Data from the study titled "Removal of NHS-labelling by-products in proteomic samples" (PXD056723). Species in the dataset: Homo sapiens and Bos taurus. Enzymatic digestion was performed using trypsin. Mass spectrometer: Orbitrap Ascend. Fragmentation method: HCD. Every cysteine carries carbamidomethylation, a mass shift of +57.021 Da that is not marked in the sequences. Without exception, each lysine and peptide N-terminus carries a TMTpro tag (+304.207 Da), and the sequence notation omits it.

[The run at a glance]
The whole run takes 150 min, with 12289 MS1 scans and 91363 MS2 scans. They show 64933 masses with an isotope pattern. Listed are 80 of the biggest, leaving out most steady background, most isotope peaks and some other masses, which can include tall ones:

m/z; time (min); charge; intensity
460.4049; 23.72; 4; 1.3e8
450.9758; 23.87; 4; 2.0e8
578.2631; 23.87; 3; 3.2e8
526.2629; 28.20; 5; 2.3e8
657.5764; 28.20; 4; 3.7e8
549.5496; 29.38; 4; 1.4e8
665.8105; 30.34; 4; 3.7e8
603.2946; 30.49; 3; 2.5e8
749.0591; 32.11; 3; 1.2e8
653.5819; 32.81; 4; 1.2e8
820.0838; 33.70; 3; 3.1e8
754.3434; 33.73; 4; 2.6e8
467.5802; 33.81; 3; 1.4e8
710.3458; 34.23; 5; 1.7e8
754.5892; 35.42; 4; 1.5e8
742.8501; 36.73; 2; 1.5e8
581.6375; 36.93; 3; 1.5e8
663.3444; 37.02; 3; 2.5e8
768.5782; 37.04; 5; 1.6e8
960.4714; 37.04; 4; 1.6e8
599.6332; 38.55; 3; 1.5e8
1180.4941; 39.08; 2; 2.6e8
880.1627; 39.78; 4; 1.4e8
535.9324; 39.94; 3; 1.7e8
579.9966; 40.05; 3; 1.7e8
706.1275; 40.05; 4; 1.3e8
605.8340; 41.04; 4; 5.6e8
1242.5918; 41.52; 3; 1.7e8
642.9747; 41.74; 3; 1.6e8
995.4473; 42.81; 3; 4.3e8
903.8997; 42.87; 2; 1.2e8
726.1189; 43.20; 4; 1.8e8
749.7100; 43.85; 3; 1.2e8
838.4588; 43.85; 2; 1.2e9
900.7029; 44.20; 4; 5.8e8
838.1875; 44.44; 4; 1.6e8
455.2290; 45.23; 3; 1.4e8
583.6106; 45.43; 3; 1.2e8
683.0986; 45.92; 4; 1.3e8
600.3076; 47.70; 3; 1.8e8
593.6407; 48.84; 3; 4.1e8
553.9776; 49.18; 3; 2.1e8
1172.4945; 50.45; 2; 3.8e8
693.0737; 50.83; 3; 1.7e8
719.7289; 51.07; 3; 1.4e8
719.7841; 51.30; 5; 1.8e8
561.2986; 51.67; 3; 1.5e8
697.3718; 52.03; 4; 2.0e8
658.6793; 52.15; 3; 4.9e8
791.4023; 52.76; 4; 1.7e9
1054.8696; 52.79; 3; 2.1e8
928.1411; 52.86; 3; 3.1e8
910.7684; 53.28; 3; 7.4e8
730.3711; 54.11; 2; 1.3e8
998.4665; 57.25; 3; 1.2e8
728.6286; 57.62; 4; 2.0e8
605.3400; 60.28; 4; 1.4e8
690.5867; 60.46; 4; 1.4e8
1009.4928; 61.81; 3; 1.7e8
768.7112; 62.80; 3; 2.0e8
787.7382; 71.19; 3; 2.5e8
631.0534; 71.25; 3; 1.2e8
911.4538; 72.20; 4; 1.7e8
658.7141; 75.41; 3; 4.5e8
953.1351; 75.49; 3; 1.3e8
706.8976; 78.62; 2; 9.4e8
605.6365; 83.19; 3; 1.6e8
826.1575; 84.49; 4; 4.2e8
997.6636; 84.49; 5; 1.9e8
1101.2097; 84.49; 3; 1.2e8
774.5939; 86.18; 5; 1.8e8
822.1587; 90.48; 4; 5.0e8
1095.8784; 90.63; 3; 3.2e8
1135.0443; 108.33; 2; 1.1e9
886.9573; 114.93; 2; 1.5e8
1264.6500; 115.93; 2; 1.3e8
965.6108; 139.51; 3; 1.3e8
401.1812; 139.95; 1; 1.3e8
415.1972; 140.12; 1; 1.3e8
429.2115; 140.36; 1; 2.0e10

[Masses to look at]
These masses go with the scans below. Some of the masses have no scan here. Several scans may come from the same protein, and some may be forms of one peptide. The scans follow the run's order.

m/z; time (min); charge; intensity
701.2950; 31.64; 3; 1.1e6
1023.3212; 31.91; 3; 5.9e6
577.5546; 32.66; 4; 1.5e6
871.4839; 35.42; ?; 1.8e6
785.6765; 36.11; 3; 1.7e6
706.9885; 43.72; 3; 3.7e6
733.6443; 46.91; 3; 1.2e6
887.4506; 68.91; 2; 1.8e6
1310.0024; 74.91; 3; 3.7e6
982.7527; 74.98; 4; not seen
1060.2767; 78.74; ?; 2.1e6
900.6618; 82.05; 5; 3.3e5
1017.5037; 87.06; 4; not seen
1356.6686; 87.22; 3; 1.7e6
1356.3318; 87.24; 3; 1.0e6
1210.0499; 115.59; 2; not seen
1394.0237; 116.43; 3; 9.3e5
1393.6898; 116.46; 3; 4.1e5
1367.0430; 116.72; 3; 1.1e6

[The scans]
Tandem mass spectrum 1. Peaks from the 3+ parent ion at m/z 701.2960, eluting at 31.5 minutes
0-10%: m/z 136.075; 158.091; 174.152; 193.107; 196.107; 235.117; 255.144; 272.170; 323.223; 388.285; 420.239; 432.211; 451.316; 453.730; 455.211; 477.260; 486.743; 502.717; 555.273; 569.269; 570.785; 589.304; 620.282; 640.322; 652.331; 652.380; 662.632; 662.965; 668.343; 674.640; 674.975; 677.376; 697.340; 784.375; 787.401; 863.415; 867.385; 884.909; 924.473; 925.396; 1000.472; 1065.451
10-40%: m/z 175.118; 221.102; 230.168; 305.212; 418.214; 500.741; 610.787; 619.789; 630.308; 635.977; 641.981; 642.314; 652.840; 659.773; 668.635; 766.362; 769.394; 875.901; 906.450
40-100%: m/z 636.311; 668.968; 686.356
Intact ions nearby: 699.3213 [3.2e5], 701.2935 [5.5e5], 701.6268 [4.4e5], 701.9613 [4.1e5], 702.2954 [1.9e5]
Match: DGYGS(+79.97)PHHT(+79.97)PPYGPR
ID confidence: 99%
Interpreted peaks: y1 175.118; y2 272.170; y5 589.304; y6 686.356; y8++ 502.717; b1 420.239; b2 477.260; b3 640.322; b4 697.340; y1-NH3 158.091; y2-NH3 255.144; y7-H3PO4 769.394; y8-H3PO4 906.450; y8-H3PO4++ 453.730; y10-H3PO4++ 570.785; b5-H3PO4 766.362; b6-H3PO4 863.415; b7-H3PO4 1000.472; b7-H3PO4++ 500.741; b8-H3PO4++ 569.269; b9-H3PO4++ 659.773; parent-H3PO4+++ 668.635; PH internal 235.117; immonium Y 136.075; whole tag 305.212; parent-H3PO4+++ iso1 668.968

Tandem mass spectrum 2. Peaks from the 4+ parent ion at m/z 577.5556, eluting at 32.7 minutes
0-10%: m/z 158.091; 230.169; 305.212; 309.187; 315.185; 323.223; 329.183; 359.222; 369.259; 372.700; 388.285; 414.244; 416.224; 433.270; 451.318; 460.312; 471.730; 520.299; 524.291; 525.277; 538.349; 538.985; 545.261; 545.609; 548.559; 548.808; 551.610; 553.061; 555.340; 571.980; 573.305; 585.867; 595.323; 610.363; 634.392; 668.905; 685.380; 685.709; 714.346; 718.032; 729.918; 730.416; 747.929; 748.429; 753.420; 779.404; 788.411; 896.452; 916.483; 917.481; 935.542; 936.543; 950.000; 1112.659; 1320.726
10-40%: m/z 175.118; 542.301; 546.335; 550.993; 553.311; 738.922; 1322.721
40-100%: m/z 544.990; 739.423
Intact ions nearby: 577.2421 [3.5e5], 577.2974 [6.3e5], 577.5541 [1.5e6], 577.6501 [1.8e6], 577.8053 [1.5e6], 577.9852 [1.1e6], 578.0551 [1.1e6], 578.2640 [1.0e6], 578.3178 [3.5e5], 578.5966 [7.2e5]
Match: GPGESRAGPAARPPEPTAER
ID confidence: 40%
Could also be: none of these (prob. 60%)
Interpreted peaks: y1 175.118; y5 573.305; y8 896.452; y15++ 788.411; b16++ 916.483; y1-NH3 158.091; y15-H2O++ 779.404; whole tag 305.212

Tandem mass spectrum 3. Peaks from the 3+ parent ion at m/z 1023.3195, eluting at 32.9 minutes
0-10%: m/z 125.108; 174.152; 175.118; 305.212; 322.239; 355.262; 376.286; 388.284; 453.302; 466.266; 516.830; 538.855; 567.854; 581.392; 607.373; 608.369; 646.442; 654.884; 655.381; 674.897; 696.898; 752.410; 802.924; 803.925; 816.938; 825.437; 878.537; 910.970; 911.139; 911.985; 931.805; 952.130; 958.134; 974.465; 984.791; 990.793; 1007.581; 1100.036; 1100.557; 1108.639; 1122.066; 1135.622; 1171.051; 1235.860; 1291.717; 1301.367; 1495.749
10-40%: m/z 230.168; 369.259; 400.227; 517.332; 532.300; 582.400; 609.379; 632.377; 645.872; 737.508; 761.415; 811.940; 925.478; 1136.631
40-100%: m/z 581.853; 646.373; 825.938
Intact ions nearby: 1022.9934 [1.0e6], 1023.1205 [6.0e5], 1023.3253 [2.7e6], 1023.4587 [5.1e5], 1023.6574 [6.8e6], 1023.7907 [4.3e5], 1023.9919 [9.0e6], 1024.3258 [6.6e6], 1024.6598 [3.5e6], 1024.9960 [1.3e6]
Match: no peptide assigned

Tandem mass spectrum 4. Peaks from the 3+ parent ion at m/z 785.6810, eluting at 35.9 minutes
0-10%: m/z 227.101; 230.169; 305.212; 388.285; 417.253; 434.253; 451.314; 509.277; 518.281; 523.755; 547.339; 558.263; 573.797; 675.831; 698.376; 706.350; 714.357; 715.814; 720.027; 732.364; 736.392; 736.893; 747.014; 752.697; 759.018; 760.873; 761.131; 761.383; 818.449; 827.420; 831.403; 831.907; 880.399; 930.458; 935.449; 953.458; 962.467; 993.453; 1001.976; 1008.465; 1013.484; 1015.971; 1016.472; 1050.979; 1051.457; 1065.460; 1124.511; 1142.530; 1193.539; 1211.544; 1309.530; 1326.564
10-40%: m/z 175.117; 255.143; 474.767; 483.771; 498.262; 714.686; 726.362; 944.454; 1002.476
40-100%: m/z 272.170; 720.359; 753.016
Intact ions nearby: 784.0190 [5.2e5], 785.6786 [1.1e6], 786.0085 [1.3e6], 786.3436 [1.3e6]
Match: RRFS(+79.97)DS(+79.97)EGEETVPEPR
ID confidence: 99%
Interpreted peaks: y1 175.117; y2 272.170; y4 498.262; y6 698.376; y7 827.420; y9 1013.484; y10 1142.530; y11 1309.530; b5++ 523.755; y2-NH3 255.143; y10-H2O 1124.511; y11-H3PO4 1211.544; y12-H3PO4 1326.564; b4-H3PO4++ 417.253; b5-H3PO4++ 474.767; b6-H3PO4++ 558.263; b9-H3PO4++ 715.814; b12-H3PO4++ 880.399; b14-H3PO4++ 993.453; parent-H3PO4+++ 753.016; PE internal 227.101; whole tag 305.212

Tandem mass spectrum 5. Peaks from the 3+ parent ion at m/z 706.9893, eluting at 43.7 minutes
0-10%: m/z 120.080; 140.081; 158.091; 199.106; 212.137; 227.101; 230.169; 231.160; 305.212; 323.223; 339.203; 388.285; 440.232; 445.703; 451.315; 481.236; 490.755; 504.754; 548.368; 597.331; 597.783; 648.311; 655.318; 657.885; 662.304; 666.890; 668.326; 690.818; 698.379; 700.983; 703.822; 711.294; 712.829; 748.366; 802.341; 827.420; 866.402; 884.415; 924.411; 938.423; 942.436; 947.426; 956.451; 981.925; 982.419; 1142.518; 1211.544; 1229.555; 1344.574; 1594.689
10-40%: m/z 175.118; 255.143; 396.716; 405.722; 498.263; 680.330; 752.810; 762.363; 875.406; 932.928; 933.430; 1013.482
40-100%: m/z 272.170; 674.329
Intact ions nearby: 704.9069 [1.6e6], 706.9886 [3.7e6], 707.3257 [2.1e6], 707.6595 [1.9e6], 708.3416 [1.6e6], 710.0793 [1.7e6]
Compared with scan 4, the neutral mass is about 236.08 Da lighter. Recurring here: scan 4's y1, y2, y4, y6, y7, y9 and y10.
Match: RFS(+79.97)DSEGEETVPEPR
ID confidence: 99%
Interpreted peaks: y1 175.118; y2 272.170; y4 498.263; y5 597.331; y6 698.379; y7 827.420; y8 956.451; y9 1013.482; y10 1142.518; y11 1229.555; y12 1344.574; b1++ 231.160; b4++ 445.703; b9++ 711.294; y1-NH3 158.091; y2-NH3 255.143; y4-NH3 481.236; y11-H2O 1211.544; b3-H3PO4++ 339.203; b4-H3PO4++ 396.716; b5-H3PO4++ 440.232; b6-H3PO4++ 504.754; b8-H3PO4++ 597.783; b9-H3PO4++ 662.304; b10-H3PO4++ 712.829; b10-H2O++ 752.810; b11-H3PO4++ 762.363; b11-H2O++ 802.341; b13-H3PO4++ 875.406; parent-H3PO4+++ 674.329; parent-H2O+++ 700.983; PE-CO internal 199.106; PE internal 227.101; immonium F 120.080; whole tag 305.212

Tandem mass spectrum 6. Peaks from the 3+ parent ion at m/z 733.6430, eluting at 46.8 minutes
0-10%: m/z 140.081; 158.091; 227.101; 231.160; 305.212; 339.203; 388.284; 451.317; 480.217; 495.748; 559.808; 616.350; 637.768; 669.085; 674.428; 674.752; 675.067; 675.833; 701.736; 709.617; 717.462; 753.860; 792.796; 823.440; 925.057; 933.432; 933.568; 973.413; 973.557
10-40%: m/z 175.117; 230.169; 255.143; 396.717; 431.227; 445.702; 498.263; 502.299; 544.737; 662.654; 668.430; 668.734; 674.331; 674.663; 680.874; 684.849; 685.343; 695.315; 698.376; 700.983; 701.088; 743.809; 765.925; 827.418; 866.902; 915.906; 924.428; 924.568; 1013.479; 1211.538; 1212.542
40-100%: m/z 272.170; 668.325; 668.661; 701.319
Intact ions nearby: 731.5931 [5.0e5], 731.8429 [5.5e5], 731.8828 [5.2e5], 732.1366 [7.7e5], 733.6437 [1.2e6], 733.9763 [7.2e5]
Relative to scan 5, the neutral mass is about 79.96 Da heavier. Shared peaks include scan 5's b1++, b4++, y1, y2, y4, y6, y7 and y9.
Match: RFS(+79.97)DS(+79.97)EGEETVPEPR
ID confidence: 99%
Interpreted peaks: y1 175.117; y2 272.170; y4 498.263; y6 698.376; y7 827.418; y9 1013.479; b1++ 231.160; b4++ 445.702; y1-NH3 158.091; y2-NH3 255.143; y11-H3PO4 1211.538; b3-H3PO4++ 339.203; b4-H3PO4++ 396.717; b5-H3PO4++ 480.217; b6-H3PO4++ 544.737; b8-H3PO4++ 637.768; b10-H2O++ 792.796; parent-H3PO4+++ 700.983; whole tag 305.212; parent-H3PO4+++ iso1 701.319; y11-H3PO4 iso1 1212.542

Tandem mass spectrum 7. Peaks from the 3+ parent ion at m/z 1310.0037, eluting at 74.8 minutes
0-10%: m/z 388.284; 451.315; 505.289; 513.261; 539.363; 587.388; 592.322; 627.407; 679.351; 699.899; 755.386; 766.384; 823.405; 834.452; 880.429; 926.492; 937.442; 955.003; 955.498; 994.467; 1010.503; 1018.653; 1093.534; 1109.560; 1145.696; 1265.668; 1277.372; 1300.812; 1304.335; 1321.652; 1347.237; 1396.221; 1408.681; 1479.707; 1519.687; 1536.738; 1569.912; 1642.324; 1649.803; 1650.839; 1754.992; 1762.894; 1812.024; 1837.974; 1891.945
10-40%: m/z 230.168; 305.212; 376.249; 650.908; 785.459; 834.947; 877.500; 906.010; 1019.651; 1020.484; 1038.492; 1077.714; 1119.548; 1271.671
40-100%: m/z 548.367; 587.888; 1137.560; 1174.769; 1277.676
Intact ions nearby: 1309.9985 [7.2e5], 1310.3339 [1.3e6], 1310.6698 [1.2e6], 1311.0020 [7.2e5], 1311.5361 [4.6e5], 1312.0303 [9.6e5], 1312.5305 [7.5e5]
Match: AESSSGGGTVPSSAGILEQGPSPGDGS(+79.97)PPKPK
ID confidence: 99%
Interpreted peaks: y1 451.315; y2 548.367; y4 1077.714; y4++ 539.363; y5 1174.769; y5++ 587.888; y7++ 699.899; y10++ 834.452; y12++ 926.492; y13++ 955.003; y22++ 1396.221; b1 376.249; b2 505.289; b3 592.322; b4 679.351; b5 766.384; b6 823.405; b7 880.429; b8 937.442; b9 1038.492; b10 1137.560; b12 1321.652; b13 1408.681; b14 1479.707; b15 1536.738; b16 1649.803; b17 1762.894; b18 1891.945; y7-H3PO4 1300.812; y7-H3PO4++ 650.908; y10-H3PO4 1569.912; y10-NH3 1650.839; y10-H3PO4++ 785.459; y12-H3PO4++ 877.500; y13-H3PO4++ 906.010; y14-NH3++ 1010.503; y22-H3PO4++ 1347.237; b9-H2O 1020.484; b10-H2O 1119.548; a10 1109.560; parent-NH3+++ 1304.335; PSSAGI internal 513.261; PPK internal 627.407; whole tag 305.212; y10++ iso1 834.947; y13++ iso1 955.498

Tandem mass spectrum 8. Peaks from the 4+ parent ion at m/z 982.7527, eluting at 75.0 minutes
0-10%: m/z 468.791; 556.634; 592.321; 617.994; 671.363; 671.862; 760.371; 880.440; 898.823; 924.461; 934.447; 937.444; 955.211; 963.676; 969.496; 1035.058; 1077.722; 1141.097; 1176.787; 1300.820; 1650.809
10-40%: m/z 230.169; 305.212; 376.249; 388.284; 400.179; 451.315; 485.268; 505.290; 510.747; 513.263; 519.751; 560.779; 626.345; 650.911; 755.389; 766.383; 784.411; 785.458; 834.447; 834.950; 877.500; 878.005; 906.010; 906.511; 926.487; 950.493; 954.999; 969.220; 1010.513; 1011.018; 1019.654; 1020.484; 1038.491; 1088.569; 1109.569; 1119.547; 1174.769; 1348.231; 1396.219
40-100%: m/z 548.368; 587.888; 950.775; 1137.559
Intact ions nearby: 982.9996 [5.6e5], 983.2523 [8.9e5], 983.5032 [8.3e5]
Same neutral mass as scan 7, at another charge and at about the same time. Shared peaks include that scan's y2, y4, y5, y5++, y10++, y12++, y13++ and y22++.
Match: AESSSGGGTVPSSAGILEQGPSPGDGS(+79.97)PPKPK
ID confidence: 99%
Interpreted peaks: y1 451.315; y2 548.368; y4 1077.722; y5 1174.769; y5++ 587.888; y10++ 834.447; y10+++ 556.634; y12++ 926.487; y12+++ 617.994; y13++ 954.999; y22++ 1396.219; b1 376.249; b2 505.290; b3 592.321; b5 766.383; b8 937.444; b9 1038.491; b10 1137.559; y7-H3PO4 1300.820; y7-H3PO4++ 650.911; y10-H3PO4++ 785.458; y12-H3PO4++ 877.500; y13-H3PO4++ 906.010; y14-NH3++ 1010.513; b9-H2O 1020.484; b10-H2O 1119.547; a10 1109.569; PSSAG internal 400.179; PSSAGI internal 513.263; whole tag 305.212; y10++ iso1 834.950; y12-H3PO4++ iso1 878.005; y14-NH3++ iso1 1011.018

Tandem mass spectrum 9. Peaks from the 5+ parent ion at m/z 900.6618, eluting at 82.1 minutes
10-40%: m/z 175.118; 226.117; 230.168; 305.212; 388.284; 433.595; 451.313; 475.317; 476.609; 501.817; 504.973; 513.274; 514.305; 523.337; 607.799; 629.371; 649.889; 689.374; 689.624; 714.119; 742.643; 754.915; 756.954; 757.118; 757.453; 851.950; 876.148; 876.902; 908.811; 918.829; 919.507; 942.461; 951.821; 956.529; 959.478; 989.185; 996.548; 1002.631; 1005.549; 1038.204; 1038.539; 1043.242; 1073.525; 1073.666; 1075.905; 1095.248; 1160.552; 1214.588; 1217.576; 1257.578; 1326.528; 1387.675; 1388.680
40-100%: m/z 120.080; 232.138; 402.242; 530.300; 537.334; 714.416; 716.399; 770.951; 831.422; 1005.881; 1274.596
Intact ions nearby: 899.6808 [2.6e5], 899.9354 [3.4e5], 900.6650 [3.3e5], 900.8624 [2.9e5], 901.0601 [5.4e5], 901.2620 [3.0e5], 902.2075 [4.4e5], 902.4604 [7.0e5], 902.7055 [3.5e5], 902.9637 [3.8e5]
Match: KGAHAPQELPQAKGS(+79.97)DDELFLGGSNQDSVQGLGR
ID confidence: 99%
Interpreted peaks: y1 175.118; y2 232.138; y4 402.242; y5 530.300; y6 629.371; y7 716.399; y8 831.422; y9 959.478; y10 1073.525; y11 1160.552; y12 1217.576; y13 1274.596; y14 1387.675; b4 1002.631; b4++ 501.817; b5 1073.666; b5++ 537.334; b7++ 649.889; b7+++ 433.595; b8++ 714.416; b8+++ 476.609; b9++ 770.951; b9+++ 514.305; b13+++ 757.118; b19+++ 989.185; b20+++ 1038.204; b21+++ 1075.905; y5-NH3 513.274; y9-NH3 942.461; y13-NH3 1257.578; PQ internal 226.117; immonium F 120.080; whole tag 305.212; b13+++ iso1 757.453; b20+++ iso1 1038.539; y14 iso1 1388.680

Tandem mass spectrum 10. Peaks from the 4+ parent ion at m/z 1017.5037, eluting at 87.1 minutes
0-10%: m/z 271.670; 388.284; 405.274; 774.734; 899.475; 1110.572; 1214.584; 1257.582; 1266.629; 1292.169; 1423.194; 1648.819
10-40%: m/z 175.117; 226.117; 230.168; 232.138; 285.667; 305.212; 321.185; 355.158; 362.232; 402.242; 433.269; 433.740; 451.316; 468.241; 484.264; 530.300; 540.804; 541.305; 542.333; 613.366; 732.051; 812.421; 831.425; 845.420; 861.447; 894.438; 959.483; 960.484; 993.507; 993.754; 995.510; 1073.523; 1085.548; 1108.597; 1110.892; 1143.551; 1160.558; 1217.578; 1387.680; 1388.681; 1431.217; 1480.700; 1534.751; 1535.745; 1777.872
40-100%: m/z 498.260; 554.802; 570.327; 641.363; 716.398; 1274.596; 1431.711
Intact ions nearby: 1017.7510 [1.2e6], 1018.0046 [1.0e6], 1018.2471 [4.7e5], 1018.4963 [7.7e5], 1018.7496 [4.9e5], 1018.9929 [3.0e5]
Against scan 9, the neutral mass is about 432.29 Da lighter. Shared peaks include that scan's y7, y8, y9, y10, y11, y12, y13 and y14. Moved by the same mass, divided by the ion's charge: scan 9's b4++ to 285.667 (b3++ here), b5++ to 321.185 (b4++ here), b7++ to 433.740 (b6++ here), b8++ to 498.260 (b7++ here), b9++ to 554.802 (b8++ here).
Match: GAHAPQELPQAKGS(+79.97)DDELFLGGSNQDSVQGLGR
ID confidence: 99%
Interpreted peaks: y1 175.117; y2 232.138; y4 402.242; y5 530.300; y7 716.398; y8 831.425; y9 959.483; y10 1073.523; y11 1160.558; y12 1217.578; y13 1274.596; y14 1387.680; y15 1534.751; b1 362.232; b2 433.269; b3 570.327; b3++ 285.667; b4 641.363; b4++ 321.185; b6++ 433.740; b7 995.510; b7++ 498.260; b8 1108.597; b8++ 554.802; y25-H3PO4++ 1431.217; b20-NH3++ 1388.681; a2 405.274; a3 542.333; a4 613.366; PQ internal 226.117; PQE internal 355.158; PQEL internal 468.241; whole tag 305.212; y9 iso1 960.484; y15 iso1 1535.745

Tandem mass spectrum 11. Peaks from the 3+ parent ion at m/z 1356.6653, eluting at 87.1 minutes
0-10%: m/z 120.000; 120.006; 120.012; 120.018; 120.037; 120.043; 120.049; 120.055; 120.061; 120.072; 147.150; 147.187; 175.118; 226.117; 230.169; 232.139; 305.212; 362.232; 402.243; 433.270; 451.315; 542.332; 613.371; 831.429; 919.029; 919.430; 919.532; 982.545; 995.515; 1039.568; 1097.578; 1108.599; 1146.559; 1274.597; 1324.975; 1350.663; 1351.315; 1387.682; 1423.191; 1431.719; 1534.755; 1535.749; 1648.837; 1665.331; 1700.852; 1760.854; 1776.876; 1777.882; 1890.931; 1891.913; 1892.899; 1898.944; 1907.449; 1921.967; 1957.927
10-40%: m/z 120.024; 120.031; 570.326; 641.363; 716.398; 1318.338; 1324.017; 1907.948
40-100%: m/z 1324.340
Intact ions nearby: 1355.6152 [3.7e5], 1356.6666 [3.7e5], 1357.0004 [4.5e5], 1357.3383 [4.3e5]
Match: GAHAPQELPQAKGS(+79.97)DDELFLGGSNQDSVQGLGR selected as M+1
ID confidence: 75%
Could also be: GAHAPQELPQ(+0.98)AKGS(+79.97)DDELFLGGSNQDSVQGLGR (prob. 20%)
The 1 Da shift has two readings: isotope or deamidation.
Interpreted peaks, taking the likeliest candidate: y1 175.118; y2 232.139; y4 402.243; y7 716.398; y8 831.429; y13 1274.597; y14 1387.682; y15 1534.755; y17 1776.876; y18 1891.913; b1 362.232; b2 433.270; b3 570.326; b4 641.363; b7 995.515; b8 1108.599; b12++ 919.029; b15-H3PO4++ 1039.568; a3 542.332; a4 613.371; parent-NH3+++ 1350.663; whole tag 305.212; b12++ iso1 919.532; y15 iso1 1535.749; y17 iso1 1777.882

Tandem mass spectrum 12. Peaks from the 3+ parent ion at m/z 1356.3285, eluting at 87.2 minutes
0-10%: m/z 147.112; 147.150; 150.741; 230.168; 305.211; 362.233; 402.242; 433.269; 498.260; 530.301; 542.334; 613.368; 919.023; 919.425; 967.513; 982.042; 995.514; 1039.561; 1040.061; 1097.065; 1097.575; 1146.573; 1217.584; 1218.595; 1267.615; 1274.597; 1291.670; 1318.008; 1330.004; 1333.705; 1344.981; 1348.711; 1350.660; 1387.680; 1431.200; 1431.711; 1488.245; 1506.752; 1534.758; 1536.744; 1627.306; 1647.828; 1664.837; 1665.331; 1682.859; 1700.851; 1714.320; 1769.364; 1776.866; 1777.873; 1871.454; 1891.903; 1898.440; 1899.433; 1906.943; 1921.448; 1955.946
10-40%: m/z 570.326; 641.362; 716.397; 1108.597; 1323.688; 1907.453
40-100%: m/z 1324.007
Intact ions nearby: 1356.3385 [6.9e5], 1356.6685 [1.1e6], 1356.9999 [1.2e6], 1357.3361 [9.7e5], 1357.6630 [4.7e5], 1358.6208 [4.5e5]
Same neutral mass as scan 10, at another charge and at about the same time. The peaks in common include that scan's b8, y4, y5, y7, y12, y13, y14 and y15.
Match: GAHAPQELPQAKGS(+79.97)DDELFLGGSNQDSVQGLGR
ID confidence: 99%
Interpreted peaks: y4 402.242; y5 530.301; y7 716.397; y12 1217.584; y13 1274.597; y14 1387.680; y15 1534.758; y16 1647.828; y17 1776.866; y18 1891.903; y26++ 1536.744; b1 362.233; b2 433.269; b3 570.326; b4 641.362; b7 995.514; b7++ 498.260; b8 1108.597; b10 1333.705; b12++ 919.023; y25-H3PO4++ 1431.200; y29-H3PO4++ 1664.837; b14-H3PO4++ 982.042; b15-H3PO4++ 1039.561; b16-H3PO4++ 1097.065; b19-H3PO4++ 1291.670; b26-H3PO4++ 1627.306; a3 542.334; a4 613.368; a7 967.513; parent-NH3+++ 1350.660; whole tag 305.211; b15-H3PO4++ iso1 1040.061; b16-H3PO4++ iso1 1097.575; y25-H3PO4++ iso1 1431.711; y29-H3PO4++ iso1 1665.331; y17 iso1 1777.873

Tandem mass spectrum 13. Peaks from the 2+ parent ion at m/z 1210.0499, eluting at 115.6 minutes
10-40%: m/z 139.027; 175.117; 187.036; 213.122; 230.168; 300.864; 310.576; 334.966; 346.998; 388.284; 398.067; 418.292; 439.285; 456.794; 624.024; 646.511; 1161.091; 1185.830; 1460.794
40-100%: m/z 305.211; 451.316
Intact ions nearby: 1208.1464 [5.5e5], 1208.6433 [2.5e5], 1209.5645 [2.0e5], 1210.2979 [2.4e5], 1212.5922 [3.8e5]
Match: none found

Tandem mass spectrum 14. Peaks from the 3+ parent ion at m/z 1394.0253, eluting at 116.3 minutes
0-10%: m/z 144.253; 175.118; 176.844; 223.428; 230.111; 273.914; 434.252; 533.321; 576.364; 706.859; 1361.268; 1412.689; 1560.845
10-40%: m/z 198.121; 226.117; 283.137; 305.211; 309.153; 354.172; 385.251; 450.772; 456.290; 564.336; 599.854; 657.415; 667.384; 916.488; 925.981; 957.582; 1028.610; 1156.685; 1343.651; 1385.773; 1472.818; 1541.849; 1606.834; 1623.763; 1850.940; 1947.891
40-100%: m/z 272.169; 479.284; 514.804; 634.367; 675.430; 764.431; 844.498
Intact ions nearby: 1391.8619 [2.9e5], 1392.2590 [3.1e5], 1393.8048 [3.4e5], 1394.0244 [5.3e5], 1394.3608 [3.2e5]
Match: EVTPILAQTQSSGPQTSTTPQVLS(+79.97)PTITS(+79.97)PPNALPR selected as M+1
ID confidence: 60%
Could also be: EVTPILAQTQSSGPQTSTTPQVLS(+79.97)PTIT(+79.97)SPPNALPR selected as M+1 (prob. 5%); none of these (prob. 35%)
Same sequence; the site is what is uncertain.
Interpreted peaks, taking the likeliest candidate: y1 175.118; y2 272.169; y3 385.251; y4 456.290; y6 667.384; y7 764.431; y12 1343.651; y14 1623.763; y17 1947.891; b1 434.252; b2 533.321; b3 634.367; b5 844.498; b6 957.582; b7 1028.610; b8 1156.685; b10 1385.773; b11 1472.818; y13-H3PO4 1412.689; b12-H2O 1541.849; PQ-CO internal 198.121; PQ internal 226.117; QT internal 230.111; GPQ internal 283.137; PPN internal 309.153; whole tag 305.211

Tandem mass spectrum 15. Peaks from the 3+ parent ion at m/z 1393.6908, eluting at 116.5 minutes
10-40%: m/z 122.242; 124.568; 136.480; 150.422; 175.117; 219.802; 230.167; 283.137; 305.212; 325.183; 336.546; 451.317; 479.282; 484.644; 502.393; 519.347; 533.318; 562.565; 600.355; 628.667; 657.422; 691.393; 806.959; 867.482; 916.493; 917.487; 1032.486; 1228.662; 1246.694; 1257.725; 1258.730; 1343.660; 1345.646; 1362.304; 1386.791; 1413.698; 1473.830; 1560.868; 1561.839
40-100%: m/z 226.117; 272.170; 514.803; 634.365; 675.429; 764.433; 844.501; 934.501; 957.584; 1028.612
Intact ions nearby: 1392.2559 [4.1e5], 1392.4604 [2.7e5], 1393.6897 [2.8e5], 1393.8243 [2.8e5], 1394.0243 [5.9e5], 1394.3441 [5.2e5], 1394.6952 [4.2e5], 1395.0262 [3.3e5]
Match: EVTPILAQTQSSGPQTSTTPQVLS(+79.97)PTITS(+79.97)PPNALPR
ID confidence: 40%
Could also be: EVTPILAQTQS(+79.97)SGPQTSTTPQVLSPTITS(+79.97)PPNALPR (prob. 10%); EVTPILAQTQSSGPQTSTT(+79.97)PQVLSPTITS(+79.97)PPNALPR (prob. 10%); EVTPILAQTQSS(+79.97)GPQTSTTPQVLSPTITS(+79.97)PPNALPR (prob. 10%); none of these (prob. 30%)
Same sequence; the site is what is uncertain.
Interpreted peaks, taking the likeliest candidate: y1 175.117; y2 272.170; y7 764.433; y9 1032.486; y12 1343.660; b2 533.318; b3 634.365; b5 844.501; b6 957.584; b7 1028.612; b9 1257.725; y9-H3PO4 934.501; GPQ internal 283.137; PQV internal 325.183; whole tag 305.212; b9 iso1 1258.730

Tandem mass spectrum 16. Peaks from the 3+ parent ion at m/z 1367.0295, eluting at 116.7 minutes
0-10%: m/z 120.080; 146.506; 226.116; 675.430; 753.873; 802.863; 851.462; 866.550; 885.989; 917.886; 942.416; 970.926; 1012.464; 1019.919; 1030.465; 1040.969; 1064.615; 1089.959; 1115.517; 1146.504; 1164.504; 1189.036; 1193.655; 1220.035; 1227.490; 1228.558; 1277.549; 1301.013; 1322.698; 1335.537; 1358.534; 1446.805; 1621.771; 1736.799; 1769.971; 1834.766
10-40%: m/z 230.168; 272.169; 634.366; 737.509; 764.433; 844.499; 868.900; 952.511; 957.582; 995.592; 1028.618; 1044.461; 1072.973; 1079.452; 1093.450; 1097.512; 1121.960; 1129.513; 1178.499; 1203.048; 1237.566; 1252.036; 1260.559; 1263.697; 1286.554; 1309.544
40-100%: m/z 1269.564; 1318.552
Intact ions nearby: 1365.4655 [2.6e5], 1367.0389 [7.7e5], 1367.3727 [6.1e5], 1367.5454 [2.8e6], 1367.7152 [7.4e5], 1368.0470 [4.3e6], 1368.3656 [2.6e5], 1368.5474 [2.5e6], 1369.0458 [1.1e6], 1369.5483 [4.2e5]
Match: EVTPILAQTQSSGPQTSTTPQVLS(+79.97)PTITSPPNALPR
ID confidence: 75%
Could also be: none of these (prob. 25%)
Interpreted peaks: y2 272.169; y7 764.433; y8 851.462; y9 952.511; y12 1263.697; b3 634.366; b5 844.499; b6 957.582; b7 1028.618; y17-H3PO4 1769.971

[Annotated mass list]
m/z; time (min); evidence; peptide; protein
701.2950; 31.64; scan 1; DGYGS(+79.97)PHHT(+79.97)PPYGPR; MPLKIP
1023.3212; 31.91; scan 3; unknown; -
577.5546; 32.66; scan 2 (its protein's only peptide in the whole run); GPGESRAGPAARPPEPTAER (only a guess); ERFE, if the peptide is right (rests on one peptide)
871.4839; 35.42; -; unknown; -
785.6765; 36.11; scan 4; RRFS(+79.97)DS(+79.97)EGEETVPEPR; CLN3
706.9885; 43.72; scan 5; RFS(+79.97)DSEGEETVPEPR; CLN3
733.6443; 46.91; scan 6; RFS(+79.97)DS(+79.97)EGEETVPEPR; CLN3
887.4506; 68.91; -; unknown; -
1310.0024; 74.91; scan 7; AESSSGGGTVPSSAGILEQGPSPGDGS(+79.97)PPKPK; ARHGAP17
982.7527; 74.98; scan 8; AESSSGGGTVPSSAGILEQGPSPGDGS(+79.97)PPKPK; ARHGAP17
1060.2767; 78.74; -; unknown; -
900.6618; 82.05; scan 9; KGAHAPQELPQAKGS(+79.97)DDELFLGGSNQDSVQGLGR; HIC2
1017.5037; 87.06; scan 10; GAHAPQELPQAKGS(+79.97)DDELFLGGSNQDSVQGLGR; HIC2
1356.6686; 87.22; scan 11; GAHAPQELPQAKGS(+79.97)DDELFLGGSNQDSVQGLGR selected as M+1 (uncertain); HIC2
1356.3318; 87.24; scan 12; GAHAPQELPQAKGS(+79.97)DDELFLGGSNQDSVQGLGR; HIC2
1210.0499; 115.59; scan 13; unknown; -
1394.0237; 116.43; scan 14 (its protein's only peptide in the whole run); EVTPILAQTQSSGPQTSTTPQVLS(+79.97)PTITS(+79.97)PPNALPR selected as M+1 (uncertain); CDC27, if the peptide is right (rests on one peptide)
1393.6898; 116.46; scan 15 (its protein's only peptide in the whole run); EVTPILAQTQSSGPQTSTTPQVLS(+79.97)PTITS(+79.97)PPNALPR (only a guess); CDC27, if the peptide is right (rests on one peptide)
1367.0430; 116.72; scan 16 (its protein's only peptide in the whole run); EVTPILAQTQSSGPQTSTTPQVLS(+79.97)PTITSPPNALPR (uncertain); CDC27, if the peptide is right (rests on one peptide)

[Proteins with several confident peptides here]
- Scans 4, 5 and 6: 2 peptides of Battenin (CLN3, Q13286). These scans cover residues 9-24 of its 438 residues.
- Scans 9, 10, 11 and 12: 2 peptides of Hypermethylated in cancer 2 protein (HIC2, Q96JB3). These scans cover residues 183-216 of its 615 residues.